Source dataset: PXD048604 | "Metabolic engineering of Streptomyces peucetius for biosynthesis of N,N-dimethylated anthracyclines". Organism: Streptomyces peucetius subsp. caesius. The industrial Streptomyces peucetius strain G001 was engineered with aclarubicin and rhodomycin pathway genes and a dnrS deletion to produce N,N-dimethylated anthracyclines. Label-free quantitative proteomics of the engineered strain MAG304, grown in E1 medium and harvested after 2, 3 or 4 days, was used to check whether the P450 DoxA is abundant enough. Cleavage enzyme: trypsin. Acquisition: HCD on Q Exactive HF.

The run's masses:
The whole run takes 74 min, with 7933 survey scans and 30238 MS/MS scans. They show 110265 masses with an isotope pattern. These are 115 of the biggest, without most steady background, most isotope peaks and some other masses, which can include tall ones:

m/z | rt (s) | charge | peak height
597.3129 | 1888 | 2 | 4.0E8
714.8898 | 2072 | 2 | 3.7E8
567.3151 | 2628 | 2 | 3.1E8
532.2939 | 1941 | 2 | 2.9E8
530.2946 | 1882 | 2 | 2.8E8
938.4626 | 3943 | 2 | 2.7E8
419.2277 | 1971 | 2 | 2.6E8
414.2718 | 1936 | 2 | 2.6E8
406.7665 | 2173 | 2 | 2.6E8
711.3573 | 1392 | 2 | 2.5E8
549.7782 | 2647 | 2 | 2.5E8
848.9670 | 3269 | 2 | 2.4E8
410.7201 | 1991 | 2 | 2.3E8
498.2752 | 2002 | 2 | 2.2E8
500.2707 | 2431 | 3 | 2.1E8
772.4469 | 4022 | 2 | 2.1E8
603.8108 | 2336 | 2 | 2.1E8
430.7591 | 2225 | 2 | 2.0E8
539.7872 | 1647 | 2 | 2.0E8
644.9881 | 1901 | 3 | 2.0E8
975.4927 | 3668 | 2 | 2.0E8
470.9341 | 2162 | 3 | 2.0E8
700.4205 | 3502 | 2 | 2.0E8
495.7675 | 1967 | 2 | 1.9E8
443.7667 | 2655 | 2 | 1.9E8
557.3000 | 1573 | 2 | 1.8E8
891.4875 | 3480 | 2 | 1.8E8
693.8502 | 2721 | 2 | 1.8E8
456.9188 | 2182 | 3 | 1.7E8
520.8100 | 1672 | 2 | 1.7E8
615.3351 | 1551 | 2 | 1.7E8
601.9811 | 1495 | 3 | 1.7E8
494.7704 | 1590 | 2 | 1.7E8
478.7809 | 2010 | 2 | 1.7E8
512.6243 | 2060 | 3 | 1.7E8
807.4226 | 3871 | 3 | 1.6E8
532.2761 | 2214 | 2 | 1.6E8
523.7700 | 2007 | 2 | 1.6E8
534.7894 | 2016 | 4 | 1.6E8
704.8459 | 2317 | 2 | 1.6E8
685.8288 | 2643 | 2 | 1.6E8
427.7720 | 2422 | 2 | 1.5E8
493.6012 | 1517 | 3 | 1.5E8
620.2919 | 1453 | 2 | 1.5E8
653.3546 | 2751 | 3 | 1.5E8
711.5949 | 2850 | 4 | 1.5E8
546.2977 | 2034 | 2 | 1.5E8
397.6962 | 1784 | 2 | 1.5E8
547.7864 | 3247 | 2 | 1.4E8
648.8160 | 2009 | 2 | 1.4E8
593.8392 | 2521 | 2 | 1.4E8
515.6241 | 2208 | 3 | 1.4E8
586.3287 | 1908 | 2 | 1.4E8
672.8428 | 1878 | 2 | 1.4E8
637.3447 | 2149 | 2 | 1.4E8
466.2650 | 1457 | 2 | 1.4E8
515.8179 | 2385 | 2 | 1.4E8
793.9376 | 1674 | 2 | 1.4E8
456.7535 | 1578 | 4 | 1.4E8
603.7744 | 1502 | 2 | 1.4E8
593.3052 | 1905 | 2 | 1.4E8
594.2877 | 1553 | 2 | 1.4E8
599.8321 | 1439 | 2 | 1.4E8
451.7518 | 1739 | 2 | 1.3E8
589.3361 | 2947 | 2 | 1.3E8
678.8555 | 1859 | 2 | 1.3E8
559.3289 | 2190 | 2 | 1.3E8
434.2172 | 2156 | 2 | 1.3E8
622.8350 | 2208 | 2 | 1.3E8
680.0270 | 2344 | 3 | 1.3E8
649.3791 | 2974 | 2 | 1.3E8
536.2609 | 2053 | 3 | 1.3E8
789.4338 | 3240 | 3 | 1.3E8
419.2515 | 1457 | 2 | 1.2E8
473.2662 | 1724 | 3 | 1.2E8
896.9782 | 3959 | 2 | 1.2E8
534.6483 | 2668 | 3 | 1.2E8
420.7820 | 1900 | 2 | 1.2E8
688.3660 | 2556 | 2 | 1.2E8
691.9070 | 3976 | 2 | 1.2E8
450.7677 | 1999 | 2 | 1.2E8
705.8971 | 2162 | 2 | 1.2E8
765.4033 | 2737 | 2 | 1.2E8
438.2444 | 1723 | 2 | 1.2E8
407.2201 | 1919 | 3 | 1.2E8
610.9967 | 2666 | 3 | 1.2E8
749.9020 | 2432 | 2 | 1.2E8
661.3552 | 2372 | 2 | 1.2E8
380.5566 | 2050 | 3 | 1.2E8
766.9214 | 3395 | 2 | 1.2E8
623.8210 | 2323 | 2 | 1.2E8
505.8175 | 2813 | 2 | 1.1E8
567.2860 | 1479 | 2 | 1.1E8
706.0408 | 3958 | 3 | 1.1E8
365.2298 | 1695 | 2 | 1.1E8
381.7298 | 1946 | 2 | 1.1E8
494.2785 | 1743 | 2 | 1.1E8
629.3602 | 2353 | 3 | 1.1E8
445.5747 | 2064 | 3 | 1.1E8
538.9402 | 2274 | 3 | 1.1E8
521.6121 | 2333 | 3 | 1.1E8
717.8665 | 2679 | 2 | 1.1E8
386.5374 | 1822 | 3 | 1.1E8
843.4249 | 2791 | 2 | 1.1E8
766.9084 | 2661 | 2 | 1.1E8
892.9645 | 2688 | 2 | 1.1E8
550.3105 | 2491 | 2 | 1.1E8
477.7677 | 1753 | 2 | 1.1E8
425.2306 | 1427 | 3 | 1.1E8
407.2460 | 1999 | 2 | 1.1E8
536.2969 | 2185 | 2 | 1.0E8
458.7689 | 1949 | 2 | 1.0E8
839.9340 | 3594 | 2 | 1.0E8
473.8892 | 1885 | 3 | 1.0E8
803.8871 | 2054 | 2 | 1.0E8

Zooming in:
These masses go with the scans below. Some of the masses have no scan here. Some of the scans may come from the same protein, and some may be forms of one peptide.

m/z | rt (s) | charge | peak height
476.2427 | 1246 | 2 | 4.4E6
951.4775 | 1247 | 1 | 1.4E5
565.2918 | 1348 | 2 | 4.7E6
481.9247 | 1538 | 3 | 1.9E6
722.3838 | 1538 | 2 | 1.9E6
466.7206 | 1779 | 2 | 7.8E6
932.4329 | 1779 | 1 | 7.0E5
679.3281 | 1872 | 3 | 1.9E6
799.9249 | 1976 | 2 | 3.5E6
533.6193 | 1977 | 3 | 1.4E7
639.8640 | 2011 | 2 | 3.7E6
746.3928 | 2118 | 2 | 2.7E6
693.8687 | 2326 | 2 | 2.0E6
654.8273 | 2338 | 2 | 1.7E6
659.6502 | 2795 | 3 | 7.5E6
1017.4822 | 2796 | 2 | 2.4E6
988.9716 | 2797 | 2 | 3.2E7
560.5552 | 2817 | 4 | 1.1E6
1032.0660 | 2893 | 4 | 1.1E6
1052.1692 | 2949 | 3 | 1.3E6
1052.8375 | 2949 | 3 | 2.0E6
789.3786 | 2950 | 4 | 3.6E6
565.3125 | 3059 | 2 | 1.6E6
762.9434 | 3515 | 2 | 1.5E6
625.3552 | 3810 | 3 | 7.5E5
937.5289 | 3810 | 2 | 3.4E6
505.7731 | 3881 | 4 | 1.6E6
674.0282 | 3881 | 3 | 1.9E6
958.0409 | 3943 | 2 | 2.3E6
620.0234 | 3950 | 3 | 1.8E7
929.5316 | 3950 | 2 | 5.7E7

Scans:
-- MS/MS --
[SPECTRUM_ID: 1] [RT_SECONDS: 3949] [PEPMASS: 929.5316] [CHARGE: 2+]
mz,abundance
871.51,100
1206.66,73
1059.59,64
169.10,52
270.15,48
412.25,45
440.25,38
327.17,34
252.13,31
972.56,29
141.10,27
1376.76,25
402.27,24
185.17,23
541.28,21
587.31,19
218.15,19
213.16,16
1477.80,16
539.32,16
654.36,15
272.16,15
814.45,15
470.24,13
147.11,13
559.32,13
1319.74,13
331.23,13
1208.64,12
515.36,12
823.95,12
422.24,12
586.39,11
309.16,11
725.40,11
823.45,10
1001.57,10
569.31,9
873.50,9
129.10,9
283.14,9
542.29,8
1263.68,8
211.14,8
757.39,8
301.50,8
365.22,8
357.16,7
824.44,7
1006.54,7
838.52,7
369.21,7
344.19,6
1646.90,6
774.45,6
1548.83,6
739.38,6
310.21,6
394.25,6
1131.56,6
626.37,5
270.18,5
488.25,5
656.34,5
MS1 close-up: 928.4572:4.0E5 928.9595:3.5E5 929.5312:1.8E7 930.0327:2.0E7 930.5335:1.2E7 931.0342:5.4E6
Assigned peaks:
ion	m/z
y1+	147.11
y2+	218.15
y3+	331.23
y4+	402.27
y5+	515.36
y6+	586.39
y8+	774.45
y9+	871.51
y10+	972.56
y11+	1059.59
y12+	1206.66
y13+	1319.74
y14+	1376.76
y15+	1477.80
y17++	823.45
b2+	213.16
b3+	310.21
b6+	539.32
y1-H2O+	129.10
y17-H2O++	814.45
a2+	185.17
int(PA-CO)	141.10
int(PA)	169.10
int(LP)	211.14
int(PAT-H2O)	252.13
int(PAT)	270.15
int(TGL)	272.16
int(PATG)	327.17
int(PGMA)	357.16
int(PATGL)	440.25
int(PGMAL)	470.24
int(PGMALA)	541.28
y17++ iso1	823.95
Proposed peptide: VLPATGLFSTPGMALALAK [very strong, 99%]

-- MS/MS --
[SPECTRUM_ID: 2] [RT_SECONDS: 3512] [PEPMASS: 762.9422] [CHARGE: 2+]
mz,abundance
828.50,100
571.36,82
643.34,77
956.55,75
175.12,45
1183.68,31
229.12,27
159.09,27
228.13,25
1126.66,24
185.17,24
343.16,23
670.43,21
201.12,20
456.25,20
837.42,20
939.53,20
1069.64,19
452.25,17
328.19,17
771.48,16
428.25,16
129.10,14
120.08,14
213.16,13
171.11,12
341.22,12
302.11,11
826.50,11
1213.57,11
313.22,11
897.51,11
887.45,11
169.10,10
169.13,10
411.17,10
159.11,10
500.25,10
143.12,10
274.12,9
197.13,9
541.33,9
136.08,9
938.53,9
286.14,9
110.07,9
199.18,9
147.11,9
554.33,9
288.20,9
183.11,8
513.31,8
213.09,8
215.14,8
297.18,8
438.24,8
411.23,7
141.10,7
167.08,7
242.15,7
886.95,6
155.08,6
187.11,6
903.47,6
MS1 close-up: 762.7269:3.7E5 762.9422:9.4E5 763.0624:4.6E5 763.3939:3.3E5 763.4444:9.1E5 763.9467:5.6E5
Assigned peaks:
ion	m/z
y1+	175.12
y2+	288.20
y5+	571.36
y6+	670.43
y7+	771.48
y8+	828.50
y9+	956.55
y10+	1069.64
y11+	1126.66
y12+	1183.68
b2+	229.12
b5+	456.25
y5-NH3+	554.33
y9-NH3+	939.53
b5-H2O+	438.24
a2+	201.12
a5+	428.25
int(LG-CO)	143.12
int(SV-CO)	159.11
int(SV-H2O)	169.10
int(VP-CO)	169.13
int(LG)	171.11
int(VL-CO)	185.17
int(SV)	187.11
int(VP)	197.13
int(VL)	213.16
int(LGG)	228.13
int(LQ)	242.15
int(DLG)	286.14
int(LGGL)	341.22
int(DLGG)	343.16
Proposed peptide: LDLGGLQGTVPSVLR [very strong, 99%]

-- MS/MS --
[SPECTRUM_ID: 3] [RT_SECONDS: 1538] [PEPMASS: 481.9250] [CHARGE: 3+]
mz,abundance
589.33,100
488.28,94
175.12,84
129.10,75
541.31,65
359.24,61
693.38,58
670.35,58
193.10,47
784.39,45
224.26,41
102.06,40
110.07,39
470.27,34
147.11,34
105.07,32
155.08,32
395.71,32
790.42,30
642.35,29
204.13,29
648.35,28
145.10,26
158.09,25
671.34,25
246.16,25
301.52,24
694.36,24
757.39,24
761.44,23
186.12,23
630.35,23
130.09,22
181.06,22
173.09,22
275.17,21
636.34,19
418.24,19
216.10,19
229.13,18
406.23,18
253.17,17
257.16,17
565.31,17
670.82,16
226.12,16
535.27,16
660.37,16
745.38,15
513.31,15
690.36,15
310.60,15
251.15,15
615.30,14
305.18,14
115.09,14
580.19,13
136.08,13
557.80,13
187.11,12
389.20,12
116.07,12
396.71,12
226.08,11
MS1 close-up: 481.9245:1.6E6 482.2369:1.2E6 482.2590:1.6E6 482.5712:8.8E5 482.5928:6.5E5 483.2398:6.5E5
Assigned peaks:
ion	m/z
y1+	175.12
y2+	246.16
y3+	359.24
y4+	488.28
y5+	589.33
y6+	660.37
b4+	470.27
b5+	541.31
b6+	670.35
b7+	784.39
y1-NH3+	158.09
y2-NH3+	229.13
y6-H2O+	642.35
y7-NH3+	757.39
b2-NH3+	253.17
a5+	513.31
Imm-E	102.06
Proposed peptide: LREAAENATELAR [very strong, 99%]
Likely also present: SQDSEHLLETTGK/3 at m/z 482.24, with y1+ 147.11, y2+ 204.13, b2+ 216.10, y3+ 305.18, y4+ 406.23, y5+ 535.27, y6+ 648.35, y7+ 761.44

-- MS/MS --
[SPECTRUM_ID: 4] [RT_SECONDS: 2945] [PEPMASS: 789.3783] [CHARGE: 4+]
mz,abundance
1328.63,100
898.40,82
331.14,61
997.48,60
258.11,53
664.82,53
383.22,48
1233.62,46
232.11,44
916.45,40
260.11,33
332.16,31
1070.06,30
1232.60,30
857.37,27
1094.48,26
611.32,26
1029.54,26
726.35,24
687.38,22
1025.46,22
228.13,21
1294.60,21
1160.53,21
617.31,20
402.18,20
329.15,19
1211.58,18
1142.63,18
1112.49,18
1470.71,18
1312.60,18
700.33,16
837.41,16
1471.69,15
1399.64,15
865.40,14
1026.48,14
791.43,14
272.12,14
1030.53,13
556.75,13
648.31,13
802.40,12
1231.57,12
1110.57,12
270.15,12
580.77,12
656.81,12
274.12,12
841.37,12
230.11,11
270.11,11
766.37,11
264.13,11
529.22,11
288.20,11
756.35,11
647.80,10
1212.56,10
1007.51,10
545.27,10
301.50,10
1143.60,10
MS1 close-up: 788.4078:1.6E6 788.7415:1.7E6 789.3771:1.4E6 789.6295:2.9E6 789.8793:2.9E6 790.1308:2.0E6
Assigned peaks:
ion	m/z
y3+	383.22
y5+	611.32
y6+	726.35
y7+	841.37
y8+	898.40
y9+	997.48
y10+	1160.53
y10++	580.77
y11+	1231.57
y12+	1328.63
y12++	664.82
y13+	1399.64
y13++	700.33
y14+	1470.71
y16++	865.40
b3+	258.11
b4+	329.15
b6+	529.22
b9+	857.37
b11+	1025.46
b12+	1112.49
b12++	556.75
b13+	1211.58
b14+	1312.60
b14++	656.81
b12-H2O+	1094.48
b14-H2O+	1294.60
b14-H2O++	647.80
b14-NH3++	648.31
a3+	230.11
int(C(cam)V-CO)	232.11
int(C(cam)V)	260.11
int(AAE)	272.12
int(IC(cam))	274.12
int(C(cam)VA)	331.14
int(PAY)	332.16
int(C(cam)VAA)	402.18
Proposed peptide: DAAAEAGRDPASVTIC(cam)VAAPAYVGDDLDHAR [very strong, 99%]

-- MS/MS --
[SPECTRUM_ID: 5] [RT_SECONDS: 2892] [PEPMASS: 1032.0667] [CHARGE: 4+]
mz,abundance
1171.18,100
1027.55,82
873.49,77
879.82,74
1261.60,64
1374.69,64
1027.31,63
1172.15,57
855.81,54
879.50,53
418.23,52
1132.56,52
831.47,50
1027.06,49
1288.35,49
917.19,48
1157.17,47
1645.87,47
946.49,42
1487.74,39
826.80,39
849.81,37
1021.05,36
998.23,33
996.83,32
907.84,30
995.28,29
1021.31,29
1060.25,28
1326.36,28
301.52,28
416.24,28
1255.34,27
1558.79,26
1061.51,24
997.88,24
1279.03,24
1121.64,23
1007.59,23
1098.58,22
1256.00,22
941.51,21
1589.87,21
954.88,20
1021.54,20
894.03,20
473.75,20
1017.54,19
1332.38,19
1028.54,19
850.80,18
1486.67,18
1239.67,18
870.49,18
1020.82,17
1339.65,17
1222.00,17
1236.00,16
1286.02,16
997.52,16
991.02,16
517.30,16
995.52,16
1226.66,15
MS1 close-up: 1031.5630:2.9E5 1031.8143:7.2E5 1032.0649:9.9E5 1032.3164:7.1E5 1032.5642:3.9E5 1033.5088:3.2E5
Assigned peaks:
ion	m/z
y4+	418.23
y5+	517.30
y8+	831.47
y8++	416.24
y9+	946.49
y9++	473.75
y10+	1061.51
y11+	1132.56
y12+	1261.60
y13+	1374.69
y15+	1558.79
y16+	1645.87
b16++	894.03
b21++	1121.64
b22++	1171.18
b23+++	826.80
b24+++	855.81
b25+++	879.50
b26+++	917.19
b27+++	954.88
b28+++	997.88
b35+++	1236.00
b38+++	1326.36
y29-NH3++	1487.74
precursor-H2O++++	1027.06
precursor-NH3++++	1027.31
precursor-NH3++++ iso1	1027.55
Proposed peptide: IRLPLNQPVTVTVQARPETAGVHSAILEADDRGTVGVDK via the M+2 peak [strong, 90%]

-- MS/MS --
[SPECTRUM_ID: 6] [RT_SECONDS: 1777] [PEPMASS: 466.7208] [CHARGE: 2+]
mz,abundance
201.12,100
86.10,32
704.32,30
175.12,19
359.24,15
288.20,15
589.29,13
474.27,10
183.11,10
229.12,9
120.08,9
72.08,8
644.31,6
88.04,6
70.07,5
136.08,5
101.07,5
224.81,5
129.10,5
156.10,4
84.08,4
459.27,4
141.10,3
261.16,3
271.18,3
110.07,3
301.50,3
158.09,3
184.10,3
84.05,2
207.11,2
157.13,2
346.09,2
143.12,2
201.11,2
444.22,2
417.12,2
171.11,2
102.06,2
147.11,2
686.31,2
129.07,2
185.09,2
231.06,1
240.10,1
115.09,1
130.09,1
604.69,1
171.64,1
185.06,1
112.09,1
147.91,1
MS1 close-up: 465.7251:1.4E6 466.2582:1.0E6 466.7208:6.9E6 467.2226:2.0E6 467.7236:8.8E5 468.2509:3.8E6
Assigned peaks:
ion	m/z
y1+	175.12
y2+	288.20
y3+	359.24
y4+	474.27
y5+	589.29
y6+	704.32
b2+	229.12
y1-NH3+	158.09
y2-NH3+	271.18
y6-H2O+	686.31
a1+	88.04
a2+	201.12
int(DD)	231.06
int(DDD)	346.09
int(DDDA)	417.12
Imm-L/I	86.10
Imm-R-NH3	112.09
Proposed peptide: DLDDDALR [very strong, 99%]

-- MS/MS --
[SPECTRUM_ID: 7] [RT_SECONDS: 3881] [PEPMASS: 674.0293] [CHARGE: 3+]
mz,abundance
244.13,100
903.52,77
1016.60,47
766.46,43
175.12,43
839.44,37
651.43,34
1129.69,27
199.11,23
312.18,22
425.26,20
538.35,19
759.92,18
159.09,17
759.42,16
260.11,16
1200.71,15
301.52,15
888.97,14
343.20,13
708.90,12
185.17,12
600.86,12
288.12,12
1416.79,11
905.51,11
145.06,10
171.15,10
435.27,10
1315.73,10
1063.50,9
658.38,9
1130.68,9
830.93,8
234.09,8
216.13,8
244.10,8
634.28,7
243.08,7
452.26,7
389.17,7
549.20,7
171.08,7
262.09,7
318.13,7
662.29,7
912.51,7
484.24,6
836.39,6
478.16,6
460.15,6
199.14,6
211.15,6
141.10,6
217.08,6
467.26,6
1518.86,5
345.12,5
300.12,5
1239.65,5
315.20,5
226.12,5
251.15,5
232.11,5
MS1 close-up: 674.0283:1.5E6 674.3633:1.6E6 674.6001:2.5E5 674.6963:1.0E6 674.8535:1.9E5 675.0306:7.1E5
Assigned peaks:
ion	m/z
y1+	175.12
y2+	312.18
y3+	425.26
y4+	538.35
y5+	651.43
y6+	766.46
y7+	903.52
y7++	452.26
y8+	1016.60
y9+	1129.69
y10+	1200.71
y10++	600.86
y11+	1315.73
y11++	658.38
y12+	1416.79
y12++	708.90
y13++	759.42
y14++	839.44
y15++	888.97
b2+	145.06
b3+	244.13
b4+	343.20
y14-NH3++	830.93
b3-H2O+	226.12
a3+	216.13
a4+	315.20
int(VV-CO)	171.15
int(VV)	199.14
int(TD)	217.08
int(VC(cam)-CO)	232.11
int(C(cam)T-CO)	234.09
int(LH)	251.15
int(VC(cam))	260.11
int(C(cam)T)	262.09
int(TDA)	288.12
int(TTD-H2O)	300.12
int(TTD)	318.13
int(TTDA)	389.17
int(ALLH)	435.27
int(C(cam)TTD)	478.16
y13++ iso1	759.92
Proposed peptide: SGVVC(cam)TTDALLHDLLLHR [very strong, 99%]

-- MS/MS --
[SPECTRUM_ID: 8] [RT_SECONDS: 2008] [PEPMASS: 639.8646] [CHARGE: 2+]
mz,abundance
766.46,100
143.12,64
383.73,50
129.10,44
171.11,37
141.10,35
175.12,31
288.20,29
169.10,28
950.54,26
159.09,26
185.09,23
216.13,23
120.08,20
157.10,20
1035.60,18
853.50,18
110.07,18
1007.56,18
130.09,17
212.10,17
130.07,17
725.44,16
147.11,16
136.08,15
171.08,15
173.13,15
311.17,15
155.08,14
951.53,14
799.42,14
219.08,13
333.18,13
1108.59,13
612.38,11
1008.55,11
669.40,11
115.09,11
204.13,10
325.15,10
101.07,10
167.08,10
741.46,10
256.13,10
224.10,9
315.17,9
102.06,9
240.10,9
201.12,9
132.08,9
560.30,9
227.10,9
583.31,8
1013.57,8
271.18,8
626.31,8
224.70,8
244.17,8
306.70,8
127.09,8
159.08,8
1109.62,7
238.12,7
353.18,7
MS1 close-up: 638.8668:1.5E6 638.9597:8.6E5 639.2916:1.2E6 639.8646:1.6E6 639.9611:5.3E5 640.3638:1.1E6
Assigned peaks:
ion	m/z
y1+	175.12
y2+	288.20
y5+	612.38
y6+	669.40
y7+	766.46
y7++	383.73
y8+	853.50
y9+	950.54
y10+	1007.56
b2+	171.11
y2-NH3+	271.18
b4-H2O+	311.17
a2+	143.12
a3+	244.17
int(TGP-H2O)	238.12
int(TGP)	256.13
Imm-Q	101.07
Proposed peptide: AVTGPSPGPVQIR [very strong, 99%]

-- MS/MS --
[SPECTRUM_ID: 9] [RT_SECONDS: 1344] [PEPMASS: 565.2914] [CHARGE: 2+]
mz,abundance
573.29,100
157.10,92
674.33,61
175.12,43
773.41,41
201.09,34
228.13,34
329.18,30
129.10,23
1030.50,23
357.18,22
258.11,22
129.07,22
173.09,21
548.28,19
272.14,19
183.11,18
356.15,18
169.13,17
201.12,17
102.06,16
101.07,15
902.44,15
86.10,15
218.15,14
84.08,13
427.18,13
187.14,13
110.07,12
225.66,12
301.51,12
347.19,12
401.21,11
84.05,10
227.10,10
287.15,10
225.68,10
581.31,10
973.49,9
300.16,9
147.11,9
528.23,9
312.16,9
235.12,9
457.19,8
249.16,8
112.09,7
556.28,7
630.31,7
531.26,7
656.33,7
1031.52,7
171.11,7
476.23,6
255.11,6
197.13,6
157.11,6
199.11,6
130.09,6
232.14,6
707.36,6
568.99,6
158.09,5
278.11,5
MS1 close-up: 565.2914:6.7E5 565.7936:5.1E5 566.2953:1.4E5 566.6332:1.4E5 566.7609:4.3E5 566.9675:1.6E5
Assigned peaks:
ion	m/z
y1+	147.11
y2+	218.15
y3+	347.19
y4+	476.23
y5+	573.29
y5++	287.15
y6+	674.33
y7+	773.41
y8+	902.44
y9+	973.49
y10+	1030.50
b2+	157.10
b3+	228.13
b4+	357.18
y1-NH3+	130.09
y2-NH3+	201.12
y3-H2O+	329.18
y6-H2O+	656.33
a2+	129.10
precursor-H2O++	556.28
int(GA-CO)	101.07
int(GA)	129.07
int(TP-CO)	171.11
int(AE-CO)	173.09
int(TP)	199.11
int(AE)	201.09
int(PE)	227.10
int(GAE)	258.11
int(AEV)	300.16
int(PEE)	356.15
int(PEEA)	427.18
int(TPEE)	457.19
Imm-E-H2O	84.05
Imm-K-NH3	84.08
Imm-E	102.06
Proposed peptide: VGAEVTPEEAK [very strong, 99%]
From: RidA family protein (OGH68_20035, A0ABY6ICR8)

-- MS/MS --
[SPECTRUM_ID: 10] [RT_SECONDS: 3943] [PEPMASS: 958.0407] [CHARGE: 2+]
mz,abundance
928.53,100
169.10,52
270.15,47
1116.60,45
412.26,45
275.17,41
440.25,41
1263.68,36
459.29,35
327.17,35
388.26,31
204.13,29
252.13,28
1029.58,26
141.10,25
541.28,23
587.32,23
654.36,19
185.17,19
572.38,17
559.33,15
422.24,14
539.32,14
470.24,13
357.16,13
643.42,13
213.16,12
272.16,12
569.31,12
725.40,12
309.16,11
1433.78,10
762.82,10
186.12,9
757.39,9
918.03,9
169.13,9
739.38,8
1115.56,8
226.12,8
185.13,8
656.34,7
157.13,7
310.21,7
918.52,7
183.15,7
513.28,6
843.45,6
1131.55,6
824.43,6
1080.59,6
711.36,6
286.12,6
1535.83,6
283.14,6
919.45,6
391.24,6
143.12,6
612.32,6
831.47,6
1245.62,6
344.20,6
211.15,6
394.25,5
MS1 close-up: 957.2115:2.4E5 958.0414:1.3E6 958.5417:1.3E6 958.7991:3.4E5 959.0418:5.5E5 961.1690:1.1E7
Assigned peaks: no ion series assigned
Proposed peptide: not identified

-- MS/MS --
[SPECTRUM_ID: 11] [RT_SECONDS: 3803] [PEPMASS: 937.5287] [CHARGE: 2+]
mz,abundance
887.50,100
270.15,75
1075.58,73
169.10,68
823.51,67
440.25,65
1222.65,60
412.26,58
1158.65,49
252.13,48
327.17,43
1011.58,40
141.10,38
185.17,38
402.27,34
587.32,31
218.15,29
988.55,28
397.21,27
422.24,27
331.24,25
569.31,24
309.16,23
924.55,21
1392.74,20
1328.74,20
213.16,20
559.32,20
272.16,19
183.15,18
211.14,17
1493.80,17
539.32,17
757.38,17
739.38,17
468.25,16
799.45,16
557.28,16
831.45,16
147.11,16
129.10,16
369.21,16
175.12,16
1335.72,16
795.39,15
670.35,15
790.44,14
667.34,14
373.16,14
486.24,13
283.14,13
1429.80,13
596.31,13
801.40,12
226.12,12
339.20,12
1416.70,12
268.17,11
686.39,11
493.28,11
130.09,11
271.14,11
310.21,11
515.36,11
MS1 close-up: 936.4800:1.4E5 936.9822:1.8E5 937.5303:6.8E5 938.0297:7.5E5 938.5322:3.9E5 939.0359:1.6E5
Against scan 1, this peptide measures about 15.99 Da heavier. Recurring here: scan 1's b2+, b3+, b6+, y1+, y2+, y3+, y4+ and y5+. Moved by the same mass: scan 1's y8+ to 790.44, y9+ to 887.50, y10+ to 988.55, y11+ to 1075.58, y12+ to 1222.65.
Assigned peaks:
ion	m/z
y1+	147.11
y2+	218.15
y3+	331.24
y4+	402.27
y5+	515.36
y8+	790.44
y9+	887.50
y10+	988.55
y11+	1075.58
y12+	1222.65
y13+	1335.72
y14+	1392.74
y15+	1493.80
y17++	831.45
b2+	213.16
b3+	310.21
b6+	539.32
y1-H2O+	129.10
y1-NH3+	130.09
y9-CH4SO+	823.51
y10-CH4SO+	924.55
y11-CH4SO+	1011.58
y12-CH4SO+	1158.65
y15-CH4SO+	1429.80
y17-CH4SO++	799.45
a2+	185.17
int(PAT-H2O)	252.13
int(PAT)	270.15
int(TGL)	272.16
int(PATG)	327.17
int(PGM(ox)A)	373.16
int(PATGL)	440.25
int(PGM(ox)AL)	486.24
int(PGM(ox)ALA)	557.28
int(PATGLF)	587.32
Proposed peptide: VLPATGLFSTPGM(ox)ALALAK [very strong, 99%]

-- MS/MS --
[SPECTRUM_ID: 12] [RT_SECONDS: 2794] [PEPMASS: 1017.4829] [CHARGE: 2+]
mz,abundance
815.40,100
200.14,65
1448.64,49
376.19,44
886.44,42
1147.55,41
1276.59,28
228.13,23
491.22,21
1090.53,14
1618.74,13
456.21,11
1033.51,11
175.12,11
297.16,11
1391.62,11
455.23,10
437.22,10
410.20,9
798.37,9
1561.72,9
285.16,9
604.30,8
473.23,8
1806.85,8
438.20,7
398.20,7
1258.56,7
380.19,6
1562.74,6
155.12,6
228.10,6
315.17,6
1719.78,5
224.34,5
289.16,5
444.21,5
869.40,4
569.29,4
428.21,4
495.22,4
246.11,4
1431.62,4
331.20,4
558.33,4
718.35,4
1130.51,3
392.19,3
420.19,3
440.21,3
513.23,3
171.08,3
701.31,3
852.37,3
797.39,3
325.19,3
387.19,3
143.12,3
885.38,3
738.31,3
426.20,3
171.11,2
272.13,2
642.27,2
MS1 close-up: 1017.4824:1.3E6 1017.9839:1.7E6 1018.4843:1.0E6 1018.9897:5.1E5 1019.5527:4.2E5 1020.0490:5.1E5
Assigned peaks:
ion	m/z
y1+	175.12
y2+	289.16
y3+	376.19
y4+	491.22
y5+	604.30
y6+	718.35
y7+	815.40
y8+	886.44
y9+	1033.51
y10+	1090.53
y11+	1147.55
y12+	1276.59
y13+	1391.62
y14+	1448.64
y15+	1561.72
y16+	1618.74
y17+	1719.78
y18+	1806.85
b2+	228.13
b3+	315.17
b5+	473.23
y2-NH3+	272.13
y7-H2O+	797.39
y7-NH3+	798.37
y14-NH3+	1431.62
b3-H2O+	297.16
b4-H2O+	398.20
b5-H2O+	455.23
b9-H2O+	869.40
b12-H2O+	1130.51
a2+	200.14
int(GL-CO)	143.12
int(GL)	171.11
int(STG-H2O)	228.10
int(STG)	246.11
int(PNL)	325.19
int(PNLD)	440.21
Proposed peptide: (cam)-GLSTGLGDEGGFAPNLDSNR [weak, 45%]

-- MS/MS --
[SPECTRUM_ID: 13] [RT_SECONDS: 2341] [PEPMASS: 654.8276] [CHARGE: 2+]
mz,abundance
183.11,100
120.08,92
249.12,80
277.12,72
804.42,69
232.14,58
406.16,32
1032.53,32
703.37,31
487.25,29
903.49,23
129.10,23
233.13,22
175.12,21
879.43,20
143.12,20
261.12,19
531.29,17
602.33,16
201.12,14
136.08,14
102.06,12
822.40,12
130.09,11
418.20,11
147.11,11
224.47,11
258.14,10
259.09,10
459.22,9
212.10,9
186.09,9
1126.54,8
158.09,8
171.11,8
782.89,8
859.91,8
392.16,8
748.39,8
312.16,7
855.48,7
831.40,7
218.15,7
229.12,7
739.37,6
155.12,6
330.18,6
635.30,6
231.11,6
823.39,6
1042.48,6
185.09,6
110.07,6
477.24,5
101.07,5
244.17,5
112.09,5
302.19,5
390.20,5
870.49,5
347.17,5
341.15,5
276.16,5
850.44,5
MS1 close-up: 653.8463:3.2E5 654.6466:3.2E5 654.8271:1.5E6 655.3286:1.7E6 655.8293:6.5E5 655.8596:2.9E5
Assigned peaks:
ion	m/z
y1+	175.12
y2+	232.14
y3+	347.17
y4+	418.20
y5+	531.29
y6+	602.33
y7+	703.37
y8+	804.42
y9+	903.49
y10+	1032.53
b2+	277.12
b3+	406.16
y1-NH3+	158.09
a2+	249.12
int(VT-H2O)	183.11
int(VT)	201.12
int(EV)	229.12
int(EE)	259.09
Imm-E	102.06
Imm-R-NH3	112.09
Imm-F	120.08
Proposed peptide: FEEVTTALADGR [very strong, 99%]

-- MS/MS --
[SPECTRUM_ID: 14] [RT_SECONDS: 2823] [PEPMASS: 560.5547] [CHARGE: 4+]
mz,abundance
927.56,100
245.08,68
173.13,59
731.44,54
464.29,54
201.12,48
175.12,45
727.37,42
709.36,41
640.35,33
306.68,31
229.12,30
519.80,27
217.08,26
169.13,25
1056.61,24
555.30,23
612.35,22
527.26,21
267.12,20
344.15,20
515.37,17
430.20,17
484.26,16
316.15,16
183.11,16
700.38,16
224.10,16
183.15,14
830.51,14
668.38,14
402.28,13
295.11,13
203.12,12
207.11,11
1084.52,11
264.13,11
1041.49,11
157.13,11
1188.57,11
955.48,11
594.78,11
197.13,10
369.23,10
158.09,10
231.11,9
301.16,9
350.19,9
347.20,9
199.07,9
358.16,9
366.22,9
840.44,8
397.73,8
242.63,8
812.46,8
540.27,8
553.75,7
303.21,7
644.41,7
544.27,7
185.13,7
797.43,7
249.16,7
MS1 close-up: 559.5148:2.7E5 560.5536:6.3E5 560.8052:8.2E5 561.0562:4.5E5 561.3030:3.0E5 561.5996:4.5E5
Assigned peaks:
ion	m/z
y1+	175.12
y2+	303.21
y3+	402.28
y4+	515.37
y5+	644.41
y6+	731.44
y6++	366.22
y7+	830.51
y8+	927.56
y8++	464.29
y9+	1056.61
y12++	700.38
b3+	301.16
b4+	430.20
b5+	527.26
b5++	264.13
b6+	640.35
b7+	727.37
b9+	955.48
b10+	1084.52
y1-NH3+	158.09
y9-H2O++	519.80
b7-H2O+	709.36
a6+	612.35
int(PV-CO)	169.13
int(IS-CO)	173.13
int(IS-H2O)	183.11
int(PV)	197.13
int(SE-H2O)	199.07
int(IS)	201.12
int(SE)	217.08
int(LD)	229.12
int(DE)	245.08
int(SLD)	316.15
int(DEV)	344.15
int(LDE)	358.16
Proposed peptide: SGREPISLDEVEPVSEIVKR [weak, 50%]; else SGREPISIDEVEPVSEIVKR [weak, 50%]
The sequence fits with Ile and with Leu.

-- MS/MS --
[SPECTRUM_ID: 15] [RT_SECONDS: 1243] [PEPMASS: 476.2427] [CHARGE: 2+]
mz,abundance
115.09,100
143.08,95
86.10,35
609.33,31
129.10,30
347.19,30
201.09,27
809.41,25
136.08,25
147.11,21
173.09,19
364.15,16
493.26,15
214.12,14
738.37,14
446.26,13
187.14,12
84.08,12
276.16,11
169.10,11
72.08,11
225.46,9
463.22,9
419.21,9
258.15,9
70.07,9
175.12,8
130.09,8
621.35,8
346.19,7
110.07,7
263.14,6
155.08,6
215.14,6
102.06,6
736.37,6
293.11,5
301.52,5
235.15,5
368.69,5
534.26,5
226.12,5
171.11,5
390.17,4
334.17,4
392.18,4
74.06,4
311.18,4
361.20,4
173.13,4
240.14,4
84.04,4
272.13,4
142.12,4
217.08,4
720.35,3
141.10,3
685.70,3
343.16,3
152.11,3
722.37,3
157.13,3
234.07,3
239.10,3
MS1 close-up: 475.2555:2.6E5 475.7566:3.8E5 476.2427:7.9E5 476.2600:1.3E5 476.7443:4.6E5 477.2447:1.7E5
Assigned peaks:
ion	m/z
y1+	147.11
y2+	276.16
y3+	347.19
y4+	446.26
y5+	609.33
y6+	738.37
y7+	809.41
b2+	143.08
b3+	214.12
b4+	343.16
y1-H2O+	129.10
y1-NH3+	130.09
y2-H2O+	258.15
a2+	115.09
int(VA)	171.11
int(AE-CO)	173.09
int(AE)	201.09
int(YV-CO)	235.15
int(YV)	263.14
int(AAE)	272.13
int(EY)	293.11
int(YVA)	334.17
int(AEY)	364.15
int(EYV)	392.18
int(AEYV)	463.22
Imm-V	72.08
Imm-E-H2O	84.04
Imm-K-NH3	84.08
Imm-E	102.06
Imm-Y	136.08
Proposed peptide: AAAEYVAEK [very strong, 99%]
Likely also present: LTDKFGNR/2 at m/z 475.76, with y1+ 175.12, b2+ 215.14, y3+ 346.19, y4+ 493.26, y5+ 621.35, y6+ 736.37

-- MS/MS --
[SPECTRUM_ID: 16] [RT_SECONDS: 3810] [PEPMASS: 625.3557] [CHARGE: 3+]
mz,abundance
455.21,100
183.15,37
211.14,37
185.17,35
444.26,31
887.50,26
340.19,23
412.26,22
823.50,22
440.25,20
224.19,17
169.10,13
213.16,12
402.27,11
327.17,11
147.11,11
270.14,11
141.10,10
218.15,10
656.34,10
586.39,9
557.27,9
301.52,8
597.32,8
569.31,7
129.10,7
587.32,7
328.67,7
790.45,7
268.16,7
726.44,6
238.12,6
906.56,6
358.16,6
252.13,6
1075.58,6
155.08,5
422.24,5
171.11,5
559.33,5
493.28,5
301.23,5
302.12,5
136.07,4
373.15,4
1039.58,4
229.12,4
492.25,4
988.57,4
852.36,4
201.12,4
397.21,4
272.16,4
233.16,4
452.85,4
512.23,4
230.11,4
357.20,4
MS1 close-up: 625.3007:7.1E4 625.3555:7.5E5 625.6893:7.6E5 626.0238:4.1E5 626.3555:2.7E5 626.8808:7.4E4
Same neutral mass as scan 11, at another charge and at about the same time. Recurring here: that scan's b2+, y1+, y2+, y4+, y8+, y9+ and y11+.
Assigned peaks:
ion	m/z
y1+	147.11
y2+	218.15
y4+	402.27
y6+	586.39
y8+	790.45
y9+	887.50
y9++	444.26
y11+	1075.58
b2+	213.16
y1-H2O+	129.10
y2-NH3+	201.12
y8-CH4SO+	726.44
y9-CH4SO+	823.50
y9-CH4SO++	412.26
a2+	185.17
int(ATG)	230.11
int(PAT-H2O)	252.13
int(PAT)	270.14
int(TGL)	272.16
int(PGM(ox))	302.12
int(PATG)	327.17
int(PGM(ox)A)	373.15
int(PATGL)	440.25
int(PATGLF)	587.32
Proposed peptide: VLPATGLFSTPGM(ox)ALALAK [very strong, 99%]

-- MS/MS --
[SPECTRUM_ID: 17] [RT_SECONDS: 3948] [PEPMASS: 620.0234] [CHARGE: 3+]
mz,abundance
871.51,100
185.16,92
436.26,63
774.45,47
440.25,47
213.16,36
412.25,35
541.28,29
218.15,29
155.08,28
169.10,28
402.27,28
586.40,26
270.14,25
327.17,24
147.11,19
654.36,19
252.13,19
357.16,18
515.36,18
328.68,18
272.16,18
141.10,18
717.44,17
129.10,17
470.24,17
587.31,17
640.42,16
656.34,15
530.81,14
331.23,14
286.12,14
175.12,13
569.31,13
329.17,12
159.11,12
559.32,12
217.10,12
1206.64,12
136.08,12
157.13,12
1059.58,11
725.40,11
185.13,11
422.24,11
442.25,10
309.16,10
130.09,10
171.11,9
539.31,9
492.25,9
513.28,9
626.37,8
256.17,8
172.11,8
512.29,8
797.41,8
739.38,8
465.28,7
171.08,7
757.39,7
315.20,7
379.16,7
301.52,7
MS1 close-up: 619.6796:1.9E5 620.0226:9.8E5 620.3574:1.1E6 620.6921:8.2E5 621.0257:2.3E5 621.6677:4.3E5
Same neutral mass as scan 1, in a different charge state and at about the same time. The peaks in common include scan 1's y2+, y3+, y4+, y5+, y6+, y8+, y9+ and y11+.
Assigned peaks:
ion	m/z
y1+	147.11
y2+	218.15
y3+	331.23
y4+	402.27
y5+	515.36
y6+	586.40
y7+	717.44
y8+	774.45
y9+	871.51
y9++	436.26
y11+	1059.58
b2+	213.16
b6+	539.31
y1-H2O+	129.10
y1-NH3+	130.09
a2+	185.16
int(PA-CO)	141.10
int(PG)	155.08
int(AL-CO)	157.13
int(PA)	169.10
int(GL)	171.11
int(AL)	185.13
int(PAT-H2O)	252.13
int(ALA)	256.17
int(PAT)	270.14
int(TGL)	272.16
int(PGM)	286.12
int(PATG)	327.17
int(PGMA)	357.16
int(PATGL)	440.25
int(PGMAL)	470.24
int(PGMALA)	541.28
Proposed peptide: VLPATGLFSTPGMALALAK [very strong, 99%]

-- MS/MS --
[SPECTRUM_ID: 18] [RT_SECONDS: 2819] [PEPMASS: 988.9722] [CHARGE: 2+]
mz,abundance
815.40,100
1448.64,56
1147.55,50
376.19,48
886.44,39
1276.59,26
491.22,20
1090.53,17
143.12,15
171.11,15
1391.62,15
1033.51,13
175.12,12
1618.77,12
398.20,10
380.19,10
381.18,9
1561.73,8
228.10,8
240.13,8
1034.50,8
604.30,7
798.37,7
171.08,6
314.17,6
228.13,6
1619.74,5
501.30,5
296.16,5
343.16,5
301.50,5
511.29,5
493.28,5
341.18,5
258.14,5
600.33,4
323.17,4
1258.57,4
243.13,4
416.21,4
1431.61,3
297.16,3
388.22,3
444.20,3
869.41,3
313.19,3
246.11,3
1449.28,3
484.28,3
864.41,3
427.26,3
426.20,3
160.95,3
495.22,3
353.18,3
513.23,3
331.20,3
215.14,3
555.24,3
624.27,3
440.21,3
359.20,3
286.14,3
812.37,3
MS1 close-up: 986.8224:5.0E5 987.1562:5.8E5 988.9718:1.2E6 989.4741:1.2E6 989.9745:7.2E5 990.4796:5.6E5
Assigned peaks:
ion	m/z
y1+	175.12
y3+	376.19
y4+	491.22
y5+	604.30
y7+	815.40
y8+	886.44
y9+	1033.51
y10+	1090.53
y11+	1147.55
y12+	1276.59
y13+	1391.62
y14+	1448.64
y15+	1561.73
b2+	171.11
b3+	258.14
b4+	359.20
b5+	416.21
y7-NH3+	798.37
y12-H2O+	1258.57
y14-NH3+	1431.61
b3-H2O+	240.13
b4-H2O+	341.18
b5-H2O+	398.20
b6-H2O+	511.29
b9-H2O+	812.37
b10-H2O+	869.41
a2+	143.12
a4+	331.20
a5+	388.22
int(STG-H2O)	228.10
int(NL)	228.13
int(STG)	246.11
int(LGD)	286.14
int(NLD)	343.16
int(PNLD)	440.21
Proposed peptide: GLSTGLGDEGGFAPNLDSNR [very strong, 99%]

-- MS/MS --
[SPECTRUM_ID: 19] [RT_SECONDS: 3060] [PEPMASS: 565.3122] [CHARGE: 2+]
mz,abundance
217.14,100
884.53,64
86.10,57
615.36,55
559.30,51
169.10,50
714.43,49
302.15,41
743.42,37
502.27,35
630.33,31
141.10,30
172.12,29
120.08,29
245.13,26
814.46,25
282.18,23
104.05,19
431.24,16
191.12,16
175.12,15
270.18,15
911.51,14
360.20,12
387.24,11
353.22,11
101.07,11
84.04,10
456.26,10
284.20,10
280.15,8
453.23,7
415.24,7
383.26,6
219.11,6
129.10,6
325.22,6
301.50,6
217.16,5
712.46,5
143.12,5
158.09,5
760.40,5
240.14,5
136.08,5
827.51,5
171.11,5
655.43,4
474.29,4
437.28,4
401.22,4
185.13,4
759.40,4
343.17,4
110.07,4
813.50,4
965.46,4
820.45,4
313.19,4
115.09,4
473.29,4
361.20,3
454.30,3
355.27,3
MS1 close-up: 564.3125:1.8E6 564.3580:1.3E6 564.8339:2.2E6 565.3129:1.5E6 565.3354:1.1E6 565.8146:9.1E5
Assigned peaks:
ion	m/z
y1+	175.12
y4+	559.30
y5+	630.33
y6+	743.42
y7+	814.46
y8+	911.51
y8++	456.26
b2+	219.11
y1-NH3+	158.09
a2+	191.12
int(APA)	240.14
int(PAL)	282.18
int(APAL)	353.22
Imm-L/I	86.10
Imm-F	120.08
Proposed peptide: FAPALAPWTR [very strong, 99%]

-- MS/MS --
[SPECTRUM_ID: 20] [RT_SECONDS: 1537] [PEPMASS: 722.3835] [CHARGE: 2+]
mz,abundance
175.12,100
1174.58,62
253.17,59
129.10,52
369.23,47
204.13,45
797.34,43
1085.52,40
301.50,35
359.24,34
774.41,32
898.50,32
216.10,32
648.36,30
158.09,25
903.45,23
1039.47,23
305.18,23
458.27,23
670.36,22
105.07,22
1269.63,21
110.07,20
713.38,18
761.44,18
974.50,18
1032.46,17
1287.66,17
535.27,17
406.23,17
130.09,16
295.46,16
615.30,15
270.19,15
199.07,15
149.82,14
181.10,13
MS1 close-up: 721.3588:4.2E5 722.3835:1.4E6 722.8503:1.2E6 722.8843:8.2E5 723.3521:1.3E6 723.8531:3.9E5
The same neutral mass as scan 3, at another charge and at about the same time. The peaks in common include scan 3's b6+, y1+ and y3+.
Assigned peaks:
ion	m/z
y1+	175.12
y3+	359.24
y7+	774.41
y8+	903.45
y9+	974.50
y11+	1174.58
b2+	270.19
b6+	670.36
b10+	1085.52
b12+	1269.63
y1-NH3+	158.09
b2-NH3+	253.17
precursor-H2O++	713.38
Proposed peptide: LREAAENATELAR [very strong, 99%]
Likely also present: SQDSEHLLETTGK/2 at m/z 722.85, with y2+ 204.13, b2+ 216.10, y3+ 305.18, y4+ 406.23, y5+ 535.27, y6+ 648.36, y7+ 761.44, b7+ 797.34, y8+ 898.50, b9+ 1039.47

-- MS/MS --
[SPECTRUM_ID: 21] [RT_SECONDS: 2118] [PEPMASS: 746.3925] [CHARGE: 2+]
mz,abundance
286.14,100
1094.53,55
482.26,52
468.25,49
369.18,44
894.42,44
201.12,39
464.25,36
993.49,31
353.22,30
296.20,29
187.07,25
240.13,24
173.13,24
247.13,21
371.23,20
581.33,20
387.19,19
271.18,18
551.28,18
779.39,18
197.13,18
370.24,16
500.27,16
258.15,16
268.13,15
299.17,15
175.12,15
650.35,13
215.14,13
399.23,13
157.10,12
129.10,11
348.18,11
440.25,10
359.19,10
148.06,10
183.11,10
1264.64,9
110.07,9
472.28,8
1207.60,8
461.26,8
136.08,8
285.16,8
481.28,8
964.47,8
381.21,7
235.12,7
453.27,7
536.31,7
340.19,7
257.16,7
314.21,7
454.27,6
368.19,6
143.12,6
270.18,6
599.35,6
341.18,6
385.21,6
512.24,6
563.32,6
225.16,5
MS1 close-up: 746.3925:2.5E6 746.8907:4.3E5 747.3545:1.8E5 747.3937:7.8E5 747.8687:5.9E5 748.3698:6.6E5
Assigned peaks:
ion	m/z
y1+	175.12
y4+	464.25
y5+	551.28
y6+	650.35
y7+	779.39
y8+	894.42
y9+	993.49
y10+	1094.53
y12+	1264.64
b2+	157.10
b4+	285.16
b6-H2O+	481.28
a2+	129.10
a4+	257.16
int(LTV-H2O)	296.20
int(GAGL)	299.17
int(LTV)	314.21
int(GLTV)	371.23
Proposed peptide: VGAGLTVDEVSTSTR [strong, 90%]
From: Helix-turn-helix domain-containing protein (OGH68_27210, A0ABY6IFU3)

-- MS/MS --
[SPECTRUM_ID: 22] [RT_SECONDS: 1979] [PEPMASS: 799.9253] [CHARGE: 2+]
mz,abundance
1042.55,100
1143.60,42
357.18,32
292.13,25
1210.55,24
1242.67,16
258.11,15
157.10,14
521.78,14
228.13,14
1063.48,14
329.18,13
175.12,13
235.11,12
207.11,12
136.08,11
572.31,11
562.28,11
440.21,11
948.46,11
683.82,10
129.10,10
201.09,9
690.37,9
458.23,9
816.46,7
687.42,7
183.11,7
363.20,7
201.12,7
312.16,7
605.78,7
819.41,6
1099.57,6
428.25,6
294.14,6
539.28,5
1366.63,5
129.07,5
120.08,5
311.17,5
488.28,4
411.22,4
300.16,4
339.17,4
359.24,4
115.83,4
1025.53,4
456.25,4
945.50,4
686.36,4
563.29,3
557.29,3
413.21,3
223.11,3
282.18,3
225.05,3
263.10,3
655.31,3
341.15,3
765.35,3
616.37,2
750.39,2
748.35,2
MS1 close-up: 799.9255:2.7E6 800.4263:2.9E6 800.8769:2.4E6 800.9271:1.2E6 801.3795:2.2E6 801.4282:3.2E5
Against scan 9, this peptide measures about 469.27 Da heavier. Recurring here: scan 9's b2+, b3+ and b4+. Moved by the same mass: scan 9's y1+ to 616.37 (y5+ here), y2+ to 687.42 (y6+ here), y3+ to 816.46 (y7+ here), y4+ to 945.50 (y8+ here), y5+ to 1042.55 (y9+ here).
Assigned peaks:
ion	m/z
y1+	175.12
y3+	359.24
y4+	488.28
y5+	616.37
y6+	687.42
y7+	816.46
y8+	945.50
y9+	1042.55
y9++	521.78
y10+	1143.60
y10++	572.31
y11+	1242.67
y12++	686.36
y14++	750.39
b2+	157.10
b3+	228.13
b4+	357.18
b5+	456.25
b6+	557.29
y9-NH3+	1025.53
y10-H2O++	563.29
b4-H2O+	339.17
b6-H2O+	539.28
a2+	129.10
a4+	329.18
a5+	428.25
int(GA)	129.07
int(VT-H2O)	183.11
int(AE)	201.09
int(VT)	201.12
int(GAE)	258.11
int(AEV)	300.16
int(EEAK)	458.23
Proposed peptide: VGAEVTPEEAKELAR [very strong, 99%]
From: RidA family protein (OGH68_20035, A0ABY6ICR8)

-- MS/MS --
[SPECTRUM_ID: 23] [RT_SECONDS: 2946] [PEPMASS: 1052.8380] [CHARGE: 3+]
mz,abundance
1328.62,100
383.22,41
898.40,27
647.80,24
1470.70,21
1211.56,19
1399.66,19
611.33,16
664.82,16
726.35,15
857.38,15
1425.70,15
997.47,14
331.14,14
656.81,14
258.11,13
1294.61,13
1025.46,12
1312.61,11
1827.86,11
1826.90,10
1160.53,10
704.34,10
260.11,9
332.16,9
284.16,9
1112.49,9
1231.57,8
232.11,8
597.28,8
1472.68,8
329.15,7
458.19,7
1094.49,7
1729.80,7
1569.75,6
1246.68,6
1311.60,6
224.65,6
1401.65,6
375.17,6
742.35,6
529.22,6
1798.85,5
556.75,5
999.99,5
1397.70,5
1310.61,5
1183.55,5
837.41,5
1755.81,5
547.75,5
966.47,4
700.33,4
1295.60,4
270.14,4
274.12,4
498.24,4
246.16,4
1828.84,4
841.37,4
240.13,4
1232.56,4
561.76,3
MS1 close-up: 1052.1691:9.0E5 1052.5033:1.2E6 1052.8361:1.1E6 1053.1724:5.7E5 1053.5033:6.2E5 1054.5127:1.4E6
Assigned peaks:
ion	m/z
y2+	246.16
y3+	383.22
y4+	498.24
y5+	611.33
y6+	726.35
y8+	898.40
y9+	997.47
y10+	1160.53
y11+	1231.57
y12+	1328.62
y12++	664.82
y13+	1399.66
y13++	700.33
y14+	1470.70
y16+	1729.80
y28+++	966.47
b3+	258.11
b4+	329.15
b5+	458.19
b6+	529.22
b8+	742.35
b9+	857.38
b11+	1025.46
b12+	1112.49
b12++	556.75
b13+	1211.56
b14+	1312.61
b14++	656.81
b15+	1425.70
y12-H2O+	1310.61
y12-NH3+	1311.60
b12-H2O+	1094.49
b12-H2O++	547.75
b13-H2O++	597.28
b14-H2O+	1294.61
b14-NH3+	1295.60
b14-H2O++	647.80
b15-H2O++	704.34
a15+	1397.70
int(C(cam)V-CO)	232.11
int(AAP)	240.13
int(C(cam)V)	260.11
int(IC(cam))	274.12
int(C(cam)VA)	331.14
int(PAY)	332.16
int(TIC(cam))	375.17
Proposed peptide: DAAAEAGRDPASVTIC(cam)VAAPAYVGDDLDHAR via the M+2 peak [very strong, 99%]

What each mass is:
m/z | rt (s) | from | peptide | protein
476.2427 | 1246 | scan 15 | AAAEYVAEK | -
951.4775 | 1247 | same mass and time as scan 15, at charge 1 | AAAEYVAEK | -
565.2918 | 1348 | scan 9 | VGAEVTPEEAK | RidA family protein (A0ABY6ICR8)
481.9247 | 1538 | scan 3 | LREAAENATELAR | -
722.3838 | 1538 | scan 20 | LREAAENATELAR | -
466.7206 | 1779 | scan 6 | DLDDDALR | -
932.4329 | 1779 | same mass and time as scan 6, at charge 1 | DLDDDALR | -
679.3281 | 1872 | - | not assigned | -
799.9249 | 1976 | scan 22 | VGAEVTPEEAKELAR | RidA family protein (A0ABY6ICR8)
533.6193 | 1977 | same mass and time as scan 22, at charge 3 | VGAEVTPEEAKELAR | RidA family protein (A0ABY6ICR8)
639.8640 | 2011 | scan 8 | AVTGPSPGPVQIR | -
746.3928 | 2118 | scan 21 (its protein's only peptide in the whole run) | VGAGLTVDEVSTSTR | Helix-turn-helix domain-containing protein (A0ABY6IFU3) (rests on one peptide)
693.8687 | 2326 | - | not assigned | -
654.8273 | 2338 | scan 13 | FEEVTTALADGR | -
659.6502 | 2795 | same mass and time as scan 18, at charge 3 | GLSTGLGDEGGFAPNLDSNR | -
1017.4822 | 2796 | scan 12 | (cam)-GLSTGLGDEGGFAPNLDSNR (only a guess) | -
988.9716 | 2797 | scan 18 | GLSTGLGDEGGFAPNLDSNR | -
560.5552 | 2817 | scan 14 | SGREPISLDEVEPVSEIVKR (I or L uncertain) | -
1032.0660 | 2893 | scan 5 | IRLPLNQPVTVTVQARPETAGVHSAILEADDRGTVGVDK via the M+2 peak | -
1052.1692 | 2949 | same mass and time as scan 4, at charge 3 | DAAAEAGRDPASVTIC(cam)VAAPAYVGDDLDHAR | -
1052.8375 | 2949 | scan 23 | DAAAEAGRDPASVTIC(cam)VAAPAYVGDDLDHAR via the M+2 peak | -
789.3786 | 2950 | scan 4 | DAAAEAGRDPASVTIC(cam)VAAPAYVGDDLDHAR | -
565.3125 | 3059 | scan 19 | FAPALAPWTR | -
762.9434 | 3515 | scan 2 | LDLGGLQGTVPSVLR | -
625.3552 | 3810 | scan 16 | VLPATGLFSTPGM(ox)ALALAK | -
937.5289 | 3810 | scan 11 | VLPATGLFSTPGM(ox)ALALAK | -
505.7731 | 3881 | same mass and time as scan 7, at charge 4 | SGVVC(cam)TTDALLHDLLLHR | -
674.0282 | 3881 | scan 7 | SGVVC(cam)TTDALLHDLLLHR | -
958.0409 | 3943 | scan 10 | not assigned | -
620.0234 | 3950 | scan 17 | VLPATGLFSTPGMALALAK | -
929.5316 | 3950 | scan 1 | VLPATGLFSTPGMALALAK | -

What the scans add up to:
- Scans 9 and 22: 2 peptides of RidA family protein (OGH68_20035, A0ABY6ICR8). These scans cover residues 55-69 of its 158 residues.